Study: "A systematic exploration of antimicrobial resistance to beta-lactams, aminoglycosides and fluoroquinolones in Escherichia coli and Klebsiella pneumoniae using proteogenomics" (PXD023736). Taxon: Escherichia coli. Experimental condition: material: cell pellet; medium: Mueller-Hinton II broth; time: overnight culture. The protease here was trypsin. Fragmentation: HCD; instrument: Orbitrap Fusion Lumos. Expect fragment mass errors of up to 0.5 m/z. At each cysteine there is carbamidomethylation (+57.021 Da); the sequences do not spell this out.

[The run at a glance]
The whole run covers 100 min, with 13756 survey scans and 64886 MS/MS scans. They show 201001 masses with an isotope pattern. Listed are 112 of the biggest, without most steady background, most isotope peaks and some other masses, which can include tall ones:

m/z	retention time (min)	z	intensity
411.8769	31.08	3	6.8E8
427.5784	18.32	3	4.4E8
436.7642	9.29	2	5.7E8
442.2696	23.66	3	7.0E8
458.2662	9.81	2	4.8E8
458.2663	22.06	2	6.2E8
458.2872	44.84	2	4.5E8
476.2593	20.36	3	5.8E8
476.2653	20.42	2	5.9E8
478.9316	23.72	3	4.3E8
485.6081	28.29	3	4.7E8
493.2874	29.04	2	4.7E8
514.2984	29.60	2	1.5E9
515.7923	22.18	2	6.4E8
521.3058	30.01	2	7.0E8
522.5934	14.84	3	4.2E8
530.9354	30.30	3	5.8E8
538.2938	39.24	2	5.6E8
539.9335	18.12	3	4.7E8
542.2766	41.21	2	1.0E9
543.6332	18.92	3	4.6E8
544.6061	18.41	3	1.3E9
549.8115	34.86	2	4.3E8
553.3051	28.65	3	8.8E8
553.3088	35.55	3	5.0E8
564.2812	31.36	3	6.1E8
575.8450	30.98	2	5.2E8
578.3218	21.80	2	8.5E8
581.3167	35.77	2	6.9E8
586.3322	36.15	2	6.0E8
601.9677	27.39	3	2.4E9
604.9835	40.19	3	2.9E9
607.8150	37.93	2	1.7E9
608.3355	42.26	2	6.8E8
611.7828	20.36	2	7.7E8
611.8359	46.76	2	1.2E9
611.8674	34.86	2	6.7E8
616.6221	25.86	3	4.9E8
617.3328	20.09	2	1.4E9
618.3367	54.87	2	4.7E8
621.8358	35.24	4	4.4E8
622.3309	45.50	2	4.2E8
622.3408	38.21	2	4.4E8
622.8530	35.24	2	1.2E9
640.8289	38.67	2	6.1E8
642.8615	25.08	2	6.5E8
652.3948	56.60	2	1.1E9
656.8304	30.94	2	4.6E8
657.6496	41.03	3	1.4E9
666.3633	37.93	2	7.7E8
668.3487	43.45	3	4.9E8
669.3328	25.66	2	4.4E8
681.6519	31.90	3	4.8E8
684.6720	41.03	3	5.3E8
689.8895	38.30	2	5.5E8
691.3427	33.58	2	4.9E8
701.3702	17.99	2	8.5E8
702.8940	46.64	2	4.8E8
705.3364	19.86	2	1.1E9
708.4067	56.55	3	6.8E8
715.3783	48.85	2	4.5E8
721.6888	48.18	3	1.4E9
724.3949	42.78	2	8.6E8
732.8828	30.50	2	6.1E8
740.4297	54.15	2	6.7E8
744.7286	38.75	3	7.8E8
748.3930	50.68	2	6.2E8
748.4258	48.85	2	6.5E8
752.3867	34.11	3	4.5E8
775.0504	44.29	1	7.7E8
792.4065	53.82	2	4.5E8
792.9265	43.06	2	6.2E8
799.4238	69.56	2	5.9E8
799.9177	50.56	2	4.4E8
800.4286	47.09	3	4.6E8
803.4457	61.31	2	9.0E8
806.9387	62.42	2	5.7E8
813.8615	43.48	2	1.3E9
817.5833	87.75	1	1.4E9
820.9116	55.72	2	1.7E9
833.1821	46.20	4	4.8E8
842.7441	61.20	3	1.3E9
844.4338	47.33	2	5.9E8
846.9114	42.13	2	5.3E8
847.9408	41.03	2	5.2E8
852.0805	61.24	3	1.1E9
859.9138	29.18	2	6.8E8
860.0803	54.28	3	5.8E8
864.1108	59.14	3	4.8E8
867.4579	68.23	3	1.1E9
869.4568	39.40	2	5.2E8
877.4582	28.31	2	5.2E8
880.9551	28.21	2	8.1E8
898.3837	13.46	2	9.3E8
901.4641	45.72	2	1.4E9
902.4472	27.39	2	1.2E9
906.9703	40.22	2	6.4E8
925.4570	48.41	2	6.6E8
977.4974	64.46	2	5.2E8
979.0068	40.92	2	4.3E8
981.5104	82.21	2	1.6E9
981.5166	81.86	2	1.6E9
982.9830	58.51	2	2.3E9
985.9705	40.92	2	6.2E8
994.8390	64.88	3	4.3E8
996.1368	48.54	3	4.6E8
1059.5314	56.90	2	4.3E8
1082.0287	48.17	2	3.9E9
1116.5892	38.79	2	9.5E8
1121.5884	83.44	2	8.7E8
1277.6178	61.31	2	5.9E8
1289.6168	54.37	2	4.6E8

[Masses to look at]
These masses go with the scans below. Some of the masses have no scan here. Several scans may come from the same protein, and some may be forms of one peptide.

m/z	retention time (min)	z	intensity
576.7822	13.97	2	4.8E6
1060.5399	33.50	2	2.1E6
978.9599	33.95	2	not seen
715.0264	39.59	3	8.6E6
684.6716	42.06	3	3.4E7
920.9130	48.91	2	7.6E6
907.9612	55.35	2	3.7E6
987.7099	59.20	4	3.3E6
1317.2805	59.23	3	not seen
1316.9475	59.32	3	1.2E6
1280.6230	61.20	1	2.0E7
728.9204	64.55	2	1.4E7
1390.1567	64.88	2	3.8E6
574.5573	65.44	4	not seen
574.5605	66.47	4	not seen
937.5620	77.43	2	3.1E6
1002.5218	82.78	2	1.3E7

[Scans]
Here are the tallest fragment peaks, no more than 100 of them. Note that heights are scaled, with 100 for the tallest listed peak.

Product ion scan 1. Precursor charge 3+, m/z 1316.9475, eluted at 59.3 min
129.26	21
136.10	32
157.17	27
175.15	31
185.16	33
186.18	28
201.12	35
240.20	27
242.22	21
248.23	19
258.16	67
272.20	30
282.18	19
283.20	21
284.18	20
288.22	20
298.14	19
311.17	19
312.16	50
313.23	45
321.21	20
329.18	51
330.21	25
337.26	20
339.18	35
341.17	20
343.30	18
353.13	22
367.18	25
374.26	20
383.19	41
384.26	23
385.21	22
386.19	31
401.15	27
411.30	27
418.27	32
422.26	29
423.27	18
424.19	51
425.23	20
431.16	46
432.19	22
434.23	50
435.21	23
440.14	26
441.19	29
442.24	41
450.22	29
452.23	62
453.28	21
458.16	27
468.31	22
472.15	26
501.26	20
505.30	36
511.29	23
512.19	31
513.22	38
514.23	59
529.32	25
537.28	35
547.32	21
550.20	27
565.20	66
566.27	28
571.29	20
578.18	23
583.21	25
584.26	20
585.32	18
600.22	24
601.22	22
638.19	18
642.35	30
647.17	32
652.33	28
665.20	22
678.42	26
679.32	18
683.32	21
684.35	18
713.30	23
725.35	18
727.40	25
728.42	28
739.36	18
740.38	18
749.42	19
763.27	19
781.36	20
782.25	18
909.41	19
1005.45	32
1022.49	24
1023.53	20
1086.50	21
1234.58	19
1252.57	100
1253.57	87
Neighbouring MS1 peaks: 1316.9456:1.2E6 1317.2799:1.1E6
Proposed peptide: AIQEAEAYPGPSLIIAYSPCEEHGYDLALSHDQM(ox)R with an M+1 precursor
Probability correct: 65%
From: Probable pyruvate-flavodoxin oxidoreductase (ydbK, P52647), if the peptide is right
Fragment assignments:
  136.10 Imm-Y
  175.15 y1
  185.16 b2
  283.20 y4 2+
  424.19 b4-H2O
  442.24 b4
  450.22 y3
  513.22 b5
  565.20 y4
  566.27 y4 isotope
  642.35 b6
  713.30 b7
  1086.50 y9

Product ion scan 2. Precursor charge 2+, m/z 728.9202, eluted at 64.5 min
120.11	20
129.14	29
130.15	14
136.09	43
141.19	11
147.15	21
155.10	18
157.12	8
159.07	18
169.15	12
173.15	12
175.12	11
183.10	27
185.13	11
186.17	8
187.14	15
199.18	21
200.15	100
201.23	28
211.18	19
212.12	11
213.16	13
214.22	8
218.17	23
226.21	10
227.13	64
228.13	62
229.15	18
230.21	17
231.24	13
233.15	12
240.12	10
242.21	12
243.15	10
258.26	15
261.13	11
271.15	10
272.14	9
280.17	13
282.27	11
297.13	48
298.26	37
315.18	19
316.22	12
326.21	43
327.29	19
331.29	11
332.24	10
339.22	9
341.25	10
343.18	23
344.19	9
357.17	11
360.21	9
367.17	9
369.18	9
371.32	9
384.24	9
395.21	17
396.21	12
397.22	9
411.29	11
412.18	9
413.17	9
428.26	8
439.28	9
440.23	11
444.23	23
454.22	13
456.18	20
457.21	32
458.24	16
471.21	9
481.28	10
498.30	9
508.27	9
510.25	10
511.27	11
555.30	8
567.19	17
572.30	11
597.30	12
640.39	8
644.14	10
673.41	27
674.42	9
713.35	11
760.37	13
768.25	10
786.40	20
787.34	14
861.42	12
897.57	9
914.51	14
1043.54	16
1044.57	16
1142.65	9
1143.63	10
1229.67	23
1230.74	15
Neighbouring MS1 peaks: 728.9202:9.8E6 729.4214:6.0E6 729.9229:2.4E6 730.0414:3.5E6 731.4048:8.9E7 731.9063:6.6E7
Proposed peptide: NLSVEQLTQLIAK
Probability correct: 99%
From: Potassium-transporting ATPase KdpC subunit (kdpC, Q8X9G0)
Fragment assignments:
  129.14 y1-H2O
  147.15 y1
  200.15 a2
  211.18 b2-NH3
  218.17 y2
  297.13 b3-H2O
  315.18 b3
  331.29 y3
  444.23 y4
  555.30 y5-NH3
  572.30 y5
  673.41 y6
  674.42 y6 isotope
  786.40 y7
  897.57 y8-NH3
  914.51 y8
  1043.54 y9
  1142.65 y10
  1229.67 y11
  1230.74 y11 isotope

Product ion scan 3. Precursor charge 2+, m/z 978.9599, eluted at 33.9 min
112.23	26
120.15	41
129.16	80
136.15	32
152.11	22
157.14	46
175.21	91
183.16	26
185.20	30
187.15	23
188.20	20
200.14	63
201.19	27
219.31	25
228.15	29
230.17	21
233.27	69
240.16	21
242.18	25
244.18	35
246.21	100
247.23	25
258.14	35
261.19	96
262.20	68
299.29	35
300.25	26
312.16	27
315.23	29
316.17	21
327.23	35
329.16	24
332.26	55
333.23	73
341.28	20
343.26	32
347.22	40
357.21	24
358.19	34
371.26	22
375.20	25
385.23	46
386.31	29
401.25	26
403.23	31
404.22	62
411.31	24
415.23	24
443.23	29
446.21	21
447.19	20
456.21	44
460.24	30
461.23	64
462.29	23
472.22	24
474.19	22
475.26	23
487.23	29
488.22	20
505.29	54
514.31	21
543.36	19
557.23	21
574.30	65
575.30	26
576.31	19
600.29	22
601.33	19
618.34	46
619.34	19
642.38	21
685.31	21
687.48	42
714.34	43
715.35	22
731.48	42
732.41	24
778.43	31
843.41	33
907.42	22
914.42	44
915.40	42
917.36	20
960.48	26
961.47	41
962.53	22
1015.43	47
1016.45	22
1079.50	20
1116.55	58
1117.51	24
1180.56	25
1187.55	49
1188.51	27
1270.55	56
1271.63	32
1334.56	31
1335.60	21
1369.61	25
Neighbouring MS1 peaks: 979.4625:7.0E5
Proposed peptide: LFAQVM(ox)ATTAEGM(ox)VNDAR
Probability correct: 99%
From: Fructose-6-phosphate aldolase 1 (fsaA, P58423)
Fragment assignments:
  120.15 Imm-F
  157.14 y1-H2O
  175.21 y1
  228.15 y2-H2O
  233.27 a2
  246.21 y2
  261.19 b2
  332.26 b3
  443.23 b4-NH3
  460.24 b4
  475.26 y4
  574.30 y5
  575.30 y5 isotope
  778.43 y7
  907.42 y8
  960.48 y9-H2O
  1079.50 y10
  1180.56 y11

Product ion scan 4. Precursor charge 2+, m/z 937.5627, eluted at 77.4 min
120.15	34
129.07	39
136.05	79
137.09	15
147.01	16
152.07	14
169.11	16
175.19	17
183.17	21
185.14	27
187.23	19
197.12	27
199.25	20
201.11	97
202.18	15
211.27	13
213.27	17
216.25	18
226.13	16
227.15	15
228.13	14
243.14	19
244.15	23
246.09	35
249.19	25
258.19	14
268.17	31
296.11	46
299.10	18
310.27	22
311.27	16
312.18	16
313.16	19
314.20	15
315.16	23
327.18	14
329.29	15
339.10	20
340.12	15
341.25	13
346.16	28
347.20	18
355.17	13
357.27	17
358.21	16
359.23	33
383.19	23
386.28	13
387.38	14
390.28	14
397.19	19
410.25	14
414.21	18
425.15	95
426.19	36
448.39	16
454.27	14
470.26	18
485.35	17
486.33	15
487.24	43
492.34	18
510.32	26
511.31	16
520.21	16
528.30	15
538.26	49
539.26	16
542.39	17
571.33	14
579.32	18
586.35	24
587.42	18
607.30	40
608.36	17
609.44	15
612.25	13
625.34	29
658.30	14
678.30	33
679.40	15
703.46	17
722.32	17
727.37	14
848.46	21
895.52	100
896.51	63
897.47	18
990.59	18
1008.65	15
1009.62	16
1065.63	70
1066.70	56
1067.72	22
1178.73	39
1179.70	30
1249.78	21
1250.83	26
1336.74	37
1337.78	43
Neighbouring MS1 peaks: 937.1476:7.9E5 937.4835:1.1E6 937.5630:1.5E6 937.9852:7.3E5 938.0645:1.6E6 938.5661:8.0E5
Proposed peptide: (pyro)-QLAEISALGLPVIVKPSR
Probability correct: 99%
From: D-alanine--D-alanine ligase B (ddlB, Q8X9Y6)
Fragment assignments:
  175.19 y1
  197.12 a2
  268.17 a3
  296.11 b3
  359.23 y3
  397.19 a4
  425.15 b4
  426.19 b4 isotope
  470.26 y4-NH3
  487.24 y4
  510.32 a5
  520.21 b5-H2O
  538.26 b5
  539.26 b5 isotope
  586.35 y5
  607.30 b6-H2O
  608.36 b6-H2O isotope
  625.34 b6 or y12 2+
  678.30 b7-H2O
  679.40 b7-H2O isotope
  848.46 b9-H2O
  895.52 y8
  896.51 y8 isotope
  990.59 y9-H2O
  1008.65 y9
  1065.63 y10
  1066.70 y10 isotope
  1178.73 y11
  1179.70 y11 isotope
  1249.78 y12
  1336.74 y13

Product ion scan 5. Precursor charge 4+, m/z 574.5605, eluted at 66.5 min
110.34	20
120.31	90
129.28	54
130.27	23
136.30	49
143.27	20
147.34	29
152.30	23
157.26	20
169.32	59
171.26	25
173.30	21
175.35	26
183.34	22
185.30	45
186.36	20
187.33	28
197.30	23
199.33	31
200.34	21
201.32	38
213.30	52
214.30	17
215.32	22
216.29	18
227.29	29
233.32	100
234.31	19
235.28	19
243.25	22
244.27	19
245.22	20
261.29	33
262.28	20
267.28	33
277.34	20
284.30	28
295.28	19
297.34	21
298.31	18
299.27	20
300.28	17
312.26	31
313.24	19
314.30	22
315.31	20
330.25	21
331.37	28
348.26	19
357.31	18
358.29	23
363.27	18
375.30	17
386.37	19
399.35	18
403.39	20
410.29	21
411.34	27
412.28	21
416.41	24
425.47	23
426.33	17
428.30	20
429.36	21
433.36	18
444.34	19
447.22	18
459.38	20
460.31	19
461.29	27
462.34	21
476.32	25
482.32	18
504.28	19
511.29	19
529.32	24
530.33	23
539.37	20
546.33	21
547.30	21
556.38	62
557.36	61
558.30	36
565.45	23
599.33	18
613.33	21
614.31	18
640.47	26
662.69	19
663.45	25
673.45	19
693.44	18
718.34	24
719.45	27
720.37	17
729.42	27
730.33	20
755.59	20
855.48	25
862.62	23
Proposed peptide: M(ox)IPDVSQALAW(kyn)LEKHPQALK
Probability correct: 85%
From: Glutamate--cysteine ligase (gshA, Q8X900)
Fragment assignments:
  110.34 Imm-H
  120.31 a1
  129.28 y1-H2O
  147.34 y1
  233.32 a2
  243.25 b2-H2O or y2-NH3
  261.29 b2
  331.37 y3
  358.29 b3
  459.38 y4
  556.38 y5
  693.44 y6
  862.62 y15 2+

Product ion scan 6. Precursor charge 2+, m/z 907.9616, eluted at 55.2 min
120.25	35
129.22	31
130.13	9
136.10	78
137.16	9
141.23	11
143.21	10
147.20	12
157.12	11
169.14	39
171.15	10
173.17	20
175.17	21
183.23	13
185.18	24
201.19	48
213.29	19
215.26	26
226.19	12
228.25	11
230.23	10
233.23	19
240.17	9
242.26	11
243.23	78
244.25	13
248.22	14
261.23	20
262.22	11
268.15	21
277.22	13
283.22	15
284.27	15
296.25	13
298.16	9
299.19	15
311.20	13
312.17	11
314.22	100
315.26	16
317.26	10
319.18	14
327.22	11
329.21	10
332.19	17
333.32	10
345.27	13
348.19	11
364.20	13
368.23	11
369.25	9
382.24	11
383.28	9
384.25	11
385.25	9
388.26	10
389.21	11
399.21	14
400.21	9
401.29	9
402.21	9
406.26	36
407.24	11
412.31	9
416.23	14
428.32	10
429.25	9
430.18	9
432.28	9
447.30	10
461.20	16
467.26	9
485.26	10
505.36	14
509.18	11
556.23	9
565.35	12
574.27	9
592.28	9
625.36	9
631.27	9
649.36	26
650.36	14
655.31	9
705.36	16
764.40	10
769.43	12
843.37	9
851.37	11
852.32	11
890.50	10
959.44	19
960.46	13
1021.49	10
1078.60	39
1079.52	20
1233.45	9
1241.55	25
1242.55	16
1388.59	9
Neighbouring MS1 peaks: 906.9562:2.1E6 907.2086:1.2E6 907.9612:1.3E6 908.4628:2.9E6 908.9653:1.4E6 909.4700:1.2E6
Proposed peptide: LEALFYGLGSDGSVSATK
Probability correct: 99%
From: Probable pyruvate-flavodoxin oxidoreductase (ydbK, P52647)
Fragment assignments:
  120.25 Imm-F
  129.22 y1-H2O
  136.10 Imm-Y
  147.20 y1
  215.26 a2
  230.23 y2-H2O
  243.23 b2
  248.22 y2
  296.25 b3-H2O
  314.22 b3
  319.18 y3
  388.26 y4-H2O
  389.21 y4-NH3
  399.21 a4
  406.26 y4
  407.24 y4 isotope
  505.36 y5
  574.27 b5
  592.28 y6
  649.36 y7
  650.36 y7 isotope
  764.40 y8
  851.37 y9
  1021.49 y11
  1078.60 y12
  1079.52 y12 isotope
  1241.55 y13
  1242.55 y13 isotope
  1388.59 y14

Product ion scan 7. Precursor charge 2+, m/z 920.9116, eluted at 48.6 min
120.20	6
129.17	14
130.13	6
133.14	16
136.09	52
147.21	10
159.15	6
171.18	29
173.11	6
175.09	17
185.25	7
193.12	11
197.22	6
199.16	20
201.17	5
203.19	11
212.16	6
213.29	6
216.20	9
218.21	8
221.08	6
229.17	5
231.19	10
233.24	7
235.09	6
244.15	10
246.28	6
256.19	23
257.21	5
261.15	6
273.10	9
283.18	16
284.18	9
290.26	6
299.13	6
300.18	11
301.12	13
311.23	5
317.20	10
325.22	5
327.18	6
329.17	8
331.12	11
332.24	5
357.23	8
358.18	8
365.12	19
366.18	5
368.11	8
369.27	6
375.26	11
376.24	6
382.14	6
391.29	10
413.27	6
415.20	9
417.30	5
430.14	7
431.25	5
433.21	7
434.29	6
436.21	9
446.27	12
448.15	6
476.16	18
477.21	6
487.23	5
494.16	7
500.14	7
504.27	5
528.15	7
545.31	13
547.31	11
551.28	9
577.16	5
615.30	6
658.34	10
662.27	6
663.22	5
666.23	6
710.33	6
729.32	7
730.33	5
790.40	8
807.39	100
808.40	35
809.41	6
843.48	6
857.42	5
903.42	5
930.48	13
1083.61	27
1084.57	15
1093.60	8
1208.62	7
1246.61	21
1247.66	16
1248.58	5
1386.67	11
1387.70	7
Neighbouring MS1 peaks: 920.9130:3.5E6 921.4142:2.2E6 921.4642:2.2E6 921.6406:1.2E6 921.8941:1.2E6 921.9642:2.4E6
Proposed peptide: TECGM(ox)YYLPYATSLR
Probability correct: 99%
From: Glutamate--cysteine ligase (gshA, Q8X900)
Fragment assignments:
  136.09 Imm-Y
  175.09 y1
  203.19 a2
  231.19 b2
  357.23 y3-H2O
  358.18 y3-NH3
  375.26 y3
  391.29 b3
  430.14 b4-H2O
  448.15 b4
  476.16 y4
  477.21 y4 isotope
  547.31 y5
  577.16 b5-H2O
  710.33 y6
  790.40 y7-NH3
  807.39 y7
  808.40 y7 isotope
  1083.61 y9
  1084.57 y9 isotope
  1246.61 y10
  1247.66 y10 isotope

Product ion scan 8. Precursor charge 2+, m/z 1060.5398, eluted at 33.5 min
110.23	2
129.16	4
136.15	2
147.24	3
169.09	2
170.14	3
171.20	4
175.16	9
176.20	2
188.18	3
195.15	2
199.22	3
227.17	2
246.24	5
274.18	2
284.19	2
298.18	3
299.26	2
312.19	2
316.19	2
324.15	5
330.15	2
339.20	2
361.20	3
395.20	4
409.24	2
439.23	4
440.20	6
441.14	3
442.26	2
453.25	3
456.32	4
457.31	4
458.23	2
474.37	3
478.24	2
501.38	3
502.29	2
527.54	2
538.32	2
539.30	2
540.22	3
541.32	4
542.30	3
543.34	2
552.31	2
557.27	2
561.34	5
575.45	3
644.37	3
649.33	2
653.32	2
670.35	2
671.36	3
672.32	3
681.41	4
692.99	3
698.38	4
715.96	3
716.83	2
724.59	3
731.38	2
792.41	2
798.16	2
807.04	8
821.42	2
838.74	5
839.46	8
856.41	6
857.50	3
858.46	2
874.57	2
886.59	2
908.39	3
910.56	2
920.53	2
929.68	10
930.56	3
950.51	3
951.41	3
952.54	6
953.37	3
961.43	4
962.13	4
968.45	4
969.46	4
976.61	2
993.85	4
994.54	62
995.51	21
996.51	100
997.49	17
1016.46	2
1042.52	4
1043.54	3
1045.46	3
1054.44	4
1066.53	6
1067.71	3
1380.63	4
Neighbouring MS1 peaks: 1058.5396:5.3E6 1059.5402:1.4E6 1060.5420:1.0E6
Proposed peptide: VVPPEAM(ox)ENAPASLHSLDVK
Probability correct: 90%
From: Probable pyruvate-flavodoxin oxidoreductase (ydbK, P52647)
Fragment assignments:
  129.16 y1-H2O
  147.24 y1
  171.20 a2
  199.22 b2
  246.24 y2
  361.20 y3
  456.32 y4-H2O
  457.31 y4-NH3
  474.37 y4
  561.34 y5
  575.45 b6-H2O
  681.41 y6-NH3
  698.38 y6
  1054.44 b10
  1066.53 y10
  1067.71 y10 isotope
  1380.63 y13

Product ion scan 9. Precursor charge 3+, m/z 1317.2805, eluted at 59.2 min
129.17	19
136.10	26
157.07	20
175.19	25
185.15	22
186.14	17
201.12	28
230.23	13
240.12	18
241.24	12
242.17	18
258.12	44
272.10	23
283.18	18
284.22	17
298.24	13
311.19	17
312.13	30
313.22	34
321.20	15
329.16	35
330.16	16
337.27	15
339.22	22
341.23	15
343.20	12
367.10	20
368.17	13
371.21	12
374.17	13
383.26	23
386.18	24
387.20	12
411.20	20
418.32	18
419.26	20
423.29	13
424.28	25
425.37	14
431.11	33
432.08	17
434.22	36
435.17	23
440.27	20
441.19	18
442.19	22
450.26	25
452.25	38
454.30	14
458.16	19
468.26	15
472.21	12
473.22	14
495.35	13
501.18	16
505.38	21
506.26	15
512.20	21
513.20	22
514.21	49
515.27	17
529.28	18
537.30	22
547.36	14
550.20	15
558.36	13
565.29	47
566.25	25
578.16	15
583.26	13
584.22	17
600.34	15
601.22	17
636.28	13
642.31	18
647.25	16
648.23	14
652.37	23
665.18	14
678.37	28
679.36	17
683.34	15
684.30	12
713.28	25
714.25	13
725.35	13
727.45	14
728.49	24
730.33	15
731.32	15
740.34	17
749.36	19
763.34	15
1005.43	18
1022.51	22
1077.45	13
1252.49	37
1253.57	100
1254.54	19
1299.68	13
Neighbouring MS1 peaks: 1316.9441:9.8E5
Proposed peptide: no reliable match

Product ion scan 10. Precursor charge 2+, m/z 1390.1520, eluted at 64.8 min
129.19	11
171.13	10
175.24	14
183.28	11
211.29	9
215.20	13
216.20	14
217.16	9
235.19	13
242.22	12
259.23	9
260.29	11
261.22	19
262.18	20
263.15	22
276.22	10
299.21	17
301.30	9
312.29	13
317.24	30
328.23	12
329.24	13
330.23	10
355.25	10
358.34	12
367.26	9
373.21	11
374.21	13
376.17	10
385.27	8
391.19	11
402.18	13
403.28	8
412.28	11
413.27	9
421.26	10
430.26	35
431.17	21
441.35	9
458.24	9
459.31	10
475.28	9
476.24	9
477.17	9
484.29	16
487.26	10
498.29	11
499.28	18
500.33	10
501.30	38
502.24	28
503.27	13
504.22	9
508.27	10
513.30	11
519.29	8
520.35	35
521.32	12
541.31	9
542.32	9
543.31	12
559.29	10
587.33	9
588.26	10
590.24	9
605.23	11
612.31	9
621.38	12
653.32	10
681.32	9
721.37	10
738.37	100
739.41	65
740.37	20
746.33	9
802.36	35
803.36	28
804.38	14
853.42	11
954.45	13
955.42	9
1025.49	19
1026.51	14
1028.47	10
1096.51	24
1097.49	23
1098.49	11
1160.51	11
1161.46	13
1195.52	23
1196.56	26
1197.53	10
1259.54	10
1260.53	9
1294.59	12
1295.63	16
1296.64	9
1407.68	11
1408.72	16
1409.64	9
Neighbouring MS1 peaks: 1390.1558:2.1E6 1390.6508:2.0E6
Proposed peptide: TSQLITPLFEYSGACSGCGETPYIK
Probability correct: 90%
From: Probable pyruvate-flavodoxin oxidoreductase (ydbK, P52647)
Fragment assignments:
  129.19 y1-H2O
  171.13 b2-H2O
  242.22 y2-H2O
  260.29 y2
  299.21 b3-H2O
  317.24 b3
  402.18 a4
  412.28 b4-H2O
  430.26 b4
  520.35 y4
  521.32 y4 isotope
  543.31 b5
  621.38 y5

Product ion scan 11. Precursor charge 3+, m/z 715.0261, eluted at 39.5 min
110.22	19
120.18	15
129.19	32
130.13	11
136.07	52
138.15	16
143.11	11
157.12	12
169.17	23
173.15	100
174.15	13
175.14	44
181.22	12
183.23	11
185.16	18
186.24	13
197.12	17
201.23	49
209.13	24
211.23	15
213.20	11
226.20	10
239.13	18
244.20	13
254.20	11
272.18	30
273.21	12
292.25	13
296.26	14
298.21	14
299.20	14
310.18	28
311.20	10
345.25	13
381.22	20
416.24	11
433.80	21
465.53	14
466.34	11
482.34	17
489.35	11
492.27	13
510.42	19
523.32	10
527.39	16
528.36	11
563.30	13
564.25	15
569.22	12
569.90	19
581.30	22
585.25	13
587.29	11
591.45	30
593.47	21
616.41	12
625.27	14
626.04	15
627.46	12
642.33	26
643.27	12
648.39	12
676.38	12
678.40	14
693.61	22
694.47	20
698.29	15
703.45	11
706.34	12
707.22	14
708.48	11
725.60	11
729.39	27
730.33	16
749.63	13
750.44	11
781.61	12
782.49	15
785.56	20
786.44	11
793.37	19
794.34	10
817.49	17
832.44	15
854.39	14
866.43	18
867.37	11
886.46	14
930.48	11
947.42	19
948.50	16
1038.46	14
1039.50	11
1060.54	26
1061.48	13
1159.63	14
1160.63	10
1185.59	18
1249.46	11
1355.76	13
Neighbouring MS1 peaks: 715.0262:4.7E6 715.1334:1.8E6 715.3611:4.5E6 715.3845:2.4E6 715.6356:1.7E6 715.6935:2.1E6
Proposed peptide: TVATHALSIFGDHSDVM(ox)AVR
Probability correct: 99%
From: Probable pyruvate-flavodoxin oxidoreductase (ydbK, P52647)
Fragment assignments:
  110.22 Imm-H
  120.18 Imm-F
  157.12 y1-H2O
  173.15 a2
  175.14 y1
  183.23 b2-H2O
  201.23 b2
  244.20 a3
  254.20 b3-H2O
  272.18 b3
  345.25 y3
  492.27 y4
  510.42 b5
  563.30 b6-H2O
  581.30 b6
  591.45 y5
  706.34 y6
  725.60 y13 2+
  781.61 b8
  793.37 y7
  794.34 y7 isotope
  817.49 y15 2+ or b16-H2O 2+
  930.48 y8
  1249.46 y11

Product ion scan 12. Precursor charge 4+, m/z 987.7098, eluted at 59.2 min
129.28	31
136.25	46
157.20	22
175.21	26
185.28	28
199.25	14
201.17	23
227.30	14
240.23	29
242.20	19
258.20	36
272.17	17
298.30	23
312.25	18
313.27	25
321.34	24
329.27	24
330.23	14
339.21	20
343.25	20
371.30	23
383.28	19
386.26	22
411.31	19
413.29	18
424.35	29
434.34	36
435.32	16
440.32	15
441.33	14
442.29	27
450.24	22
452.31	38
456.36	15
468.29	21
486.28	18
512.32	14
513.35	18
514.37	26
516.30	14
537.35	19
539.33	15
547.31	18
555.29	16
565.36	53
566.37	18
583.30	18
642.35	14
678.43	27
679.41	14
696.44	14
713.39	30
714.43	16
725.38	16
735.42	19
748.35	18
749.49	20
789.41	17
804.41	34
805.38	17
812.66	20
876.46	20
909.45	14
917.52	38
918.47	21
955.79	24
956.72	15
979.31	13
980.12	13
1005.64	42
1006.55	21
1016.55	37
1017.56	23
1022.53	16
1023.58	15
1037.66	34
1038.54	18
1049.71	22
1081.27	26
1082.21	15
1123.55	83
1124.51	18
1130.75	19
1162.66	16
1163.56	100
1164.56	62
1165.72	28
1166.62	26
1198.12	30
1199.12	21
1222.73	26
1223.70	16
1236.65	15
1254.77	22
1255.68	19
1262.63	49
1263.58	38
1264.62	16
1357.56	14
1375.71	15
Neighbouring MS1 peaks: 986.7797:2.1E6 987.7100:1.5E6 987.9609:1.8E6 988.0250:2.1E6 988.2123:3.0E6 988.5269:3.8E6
Proposed peptide: AIQEAEAYPGPSLIIAYSPCEEHGYDLALSHDQM(ox)R
Probability correct: 90%
From: Probable pyruvate-flavodoxin oxidoreductase (ydbK, P52647)
Fragment assignments:
  136.25 Imm-Y
  175.21 y1
  185.28 b2
  313.27 b3
  424.35 b4-H2O
  442.29 b4
  450.24 y3
  513.35 b5
  547.31 y4-H2O
  565.36 y4
  566.37 y4 isotope
  642.35 b6
  696.44 b7-NH3
  713.39 b7
  714.43 b7 isotope
  789.41 y6
  876.46 b8
  1037.66 y17 2+
  1081.27 y18 2+
  1162.66 y19 2+
  1198.12 y20 2+
  1254.77 y21 2+

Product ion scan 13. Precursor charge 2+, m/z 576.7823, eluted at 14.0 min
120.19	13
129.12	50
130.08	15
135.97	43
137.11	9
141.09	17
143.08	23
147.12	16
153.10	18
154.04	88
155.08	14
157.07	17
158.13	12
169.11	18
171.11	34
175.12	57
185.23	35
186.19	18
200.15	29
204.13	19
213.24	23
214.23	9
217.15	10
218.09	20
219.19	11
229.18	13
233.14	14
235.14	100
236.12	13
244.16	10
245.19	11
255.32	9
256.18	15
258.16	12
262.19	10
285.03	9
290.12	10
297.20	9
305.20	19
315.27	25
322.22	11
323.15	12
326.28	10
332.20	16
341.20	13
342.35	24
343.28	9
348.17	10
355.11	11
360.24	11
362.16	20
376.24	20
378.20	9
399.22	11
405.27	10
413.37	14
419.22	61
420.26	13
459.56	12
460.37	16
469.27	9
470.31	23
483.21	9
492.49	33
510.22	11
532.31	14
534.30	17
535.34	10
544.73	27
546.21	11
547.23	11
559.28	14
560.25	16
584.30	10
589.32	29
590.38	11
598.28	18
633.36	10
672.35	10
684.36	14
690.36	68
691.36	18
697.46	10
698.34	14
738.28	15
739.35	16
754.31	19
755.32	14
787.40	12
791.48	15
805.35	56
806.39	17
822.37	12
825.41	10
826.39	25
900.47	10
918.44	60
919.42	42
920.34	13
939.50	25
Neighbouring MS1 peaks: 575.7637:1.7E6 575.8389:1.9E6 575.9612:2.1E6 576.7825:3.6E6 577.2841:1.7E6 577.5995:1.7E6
Proposed peptide: SM(ox)IDTGIGGTGK
Probability correct: 99%
From: Glutamate--cysteine ligase (gshA, Q8X900)
Fragment assignments:
  129.12 y1-H2O
  147.12 y1
  204.13 y2
  217.15 b2-H2O
  235.14 b2
  305.20 y3
  348.17 b3
  362.16 y4
  419.22 y5
  420.26 y5 isotope
  532.31 y6
  546.21 b5-H2O
  589.32 y7
  590.38 y7 isotope
  672.35 y8-H2O
  690.36 y8
  691.36 y8 isotope
  787.40 y9-H2O
  805.35 y9
  806.39 y9 isotope
  900.47 y10-H2O
  918.44 y10
  919.42 y10 isotope

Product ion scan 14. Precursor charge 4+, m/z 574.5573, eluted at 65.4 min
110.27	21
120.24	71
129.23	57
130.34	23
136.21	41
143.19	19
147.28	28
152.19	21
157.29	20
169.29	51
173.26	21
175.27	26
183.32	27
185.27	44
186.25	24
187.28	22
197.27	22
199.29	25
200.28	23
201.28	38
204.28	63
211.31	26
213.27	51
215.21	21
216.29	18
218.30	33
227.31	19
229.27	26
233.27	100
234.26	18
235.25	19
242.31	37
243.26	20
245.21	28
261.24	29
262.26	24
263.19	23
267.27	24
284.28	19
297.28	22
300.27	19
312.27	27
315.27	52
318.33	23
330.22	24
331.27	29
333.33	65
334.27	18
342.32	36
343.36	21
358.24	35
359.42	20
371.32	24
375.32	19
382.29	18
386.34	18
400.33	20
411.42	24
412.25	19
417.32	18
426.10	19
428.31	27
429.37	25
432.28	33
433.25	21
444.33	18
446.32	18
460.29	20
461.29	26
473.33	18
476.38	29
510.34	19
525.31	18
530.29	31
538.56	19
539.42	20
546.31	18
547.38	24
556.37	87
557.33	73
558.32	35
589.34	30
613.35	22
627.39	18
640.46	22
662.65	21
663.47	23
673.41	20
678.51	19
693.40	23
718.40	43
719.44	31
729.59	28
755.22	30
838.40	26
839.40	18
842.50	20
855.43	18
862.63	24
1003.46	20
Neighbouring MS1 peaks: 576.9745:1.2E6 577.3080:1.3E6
Same precursor as scan 5. Shared peaks include that scan's b2, b3, y1, y3, y5, y6 and y15 2+.
Proposed peptide: M(ox)IPDVSQALAW(kyn)LEKHPQALK
Probability correct: 85%
From: Glutamate--cysteine ligase (gshA, Q8X900)
Fragment assignments:
  110.27 Imm-H
  120.24 a1
  147.28 y1
  233.27 a2
  242.31 y2-H2O
  261.24 b2
  330.22 a3 or b6 2+
  331.27 y3
  358.24 b3
  473.33 b4
  556.37 y5
  627.39 y10 2+
  693.40 y6
  755.22 y13 2+
  862.63 y15 2+

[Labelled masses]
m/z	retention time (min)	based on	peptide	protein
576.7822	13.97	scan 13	SM(ox)IDTGIGGTGK	gshA
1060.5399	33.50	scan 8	VVPPEAM(ox)ENAPASLHSLDVK	ydbK
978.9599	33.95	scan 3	LFAQVM(ox)ATTAEGM(ox)VNDAR	fsaA
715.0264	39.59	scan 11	TVATHALSIFGDHSDVM(ox)AVR	ydbK
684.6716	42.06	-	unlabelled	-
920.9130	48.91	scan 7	TECGM(ox)YYLPYATSLR	gshA
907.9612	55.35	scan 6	LEALFYGLGSDGSVSATK	ydbK
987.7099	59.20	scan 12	AIQEAEAYPGPSLIIAYSPCEEHGYDLALSHDQM(ox)R	ydbK
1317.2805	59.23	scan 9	unlabelled	-
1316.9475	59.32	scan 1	AIQEAEAYPGPSLIIAYSPCEEHGYDLALSHDQM(ox)R with an M+1 precursor (uncertain)	ydbK, if the peptide is right
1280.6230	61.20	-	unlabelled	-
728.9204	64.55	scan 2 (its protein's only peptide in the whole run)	NLSVEQLTQLIAK	kdpC (rests on one peptide)
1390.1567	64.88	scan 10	TSQLITPLFEYSGACSGCGETPYIK	ydbK
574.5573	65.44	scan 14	M(ox)IPDVSQALAW(kyn)LEKHPQALK	gshA
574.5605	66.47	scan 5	M(ox)IPDVSQALAW(kyn)LEKHPQALK	gshA
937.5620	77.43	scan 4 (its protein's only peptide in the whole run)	(pyro)-QLAEISALGLPVIVKPSR	ddlB (rests on one peptide)
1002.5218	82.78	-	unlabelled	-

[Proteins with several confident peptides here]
- Scans 5, 7, 13 and 14: 3 peptides of Glutamate--cysteine ligase (gshA, Q8X900). These scans cover residues 1-20, 221-235 and 454-465 of its 518 residues.
- Scans 6, 8, 10, 11 and 12: 5 peptides of Probable pyruvate-flavodoxin oxidoreductase (ydbK, P52647). These scans cover residues 111-130, 418-435, 708-727, 805-829 and 1052-1086 of its 1174 residues. Scan 1 may belong here too.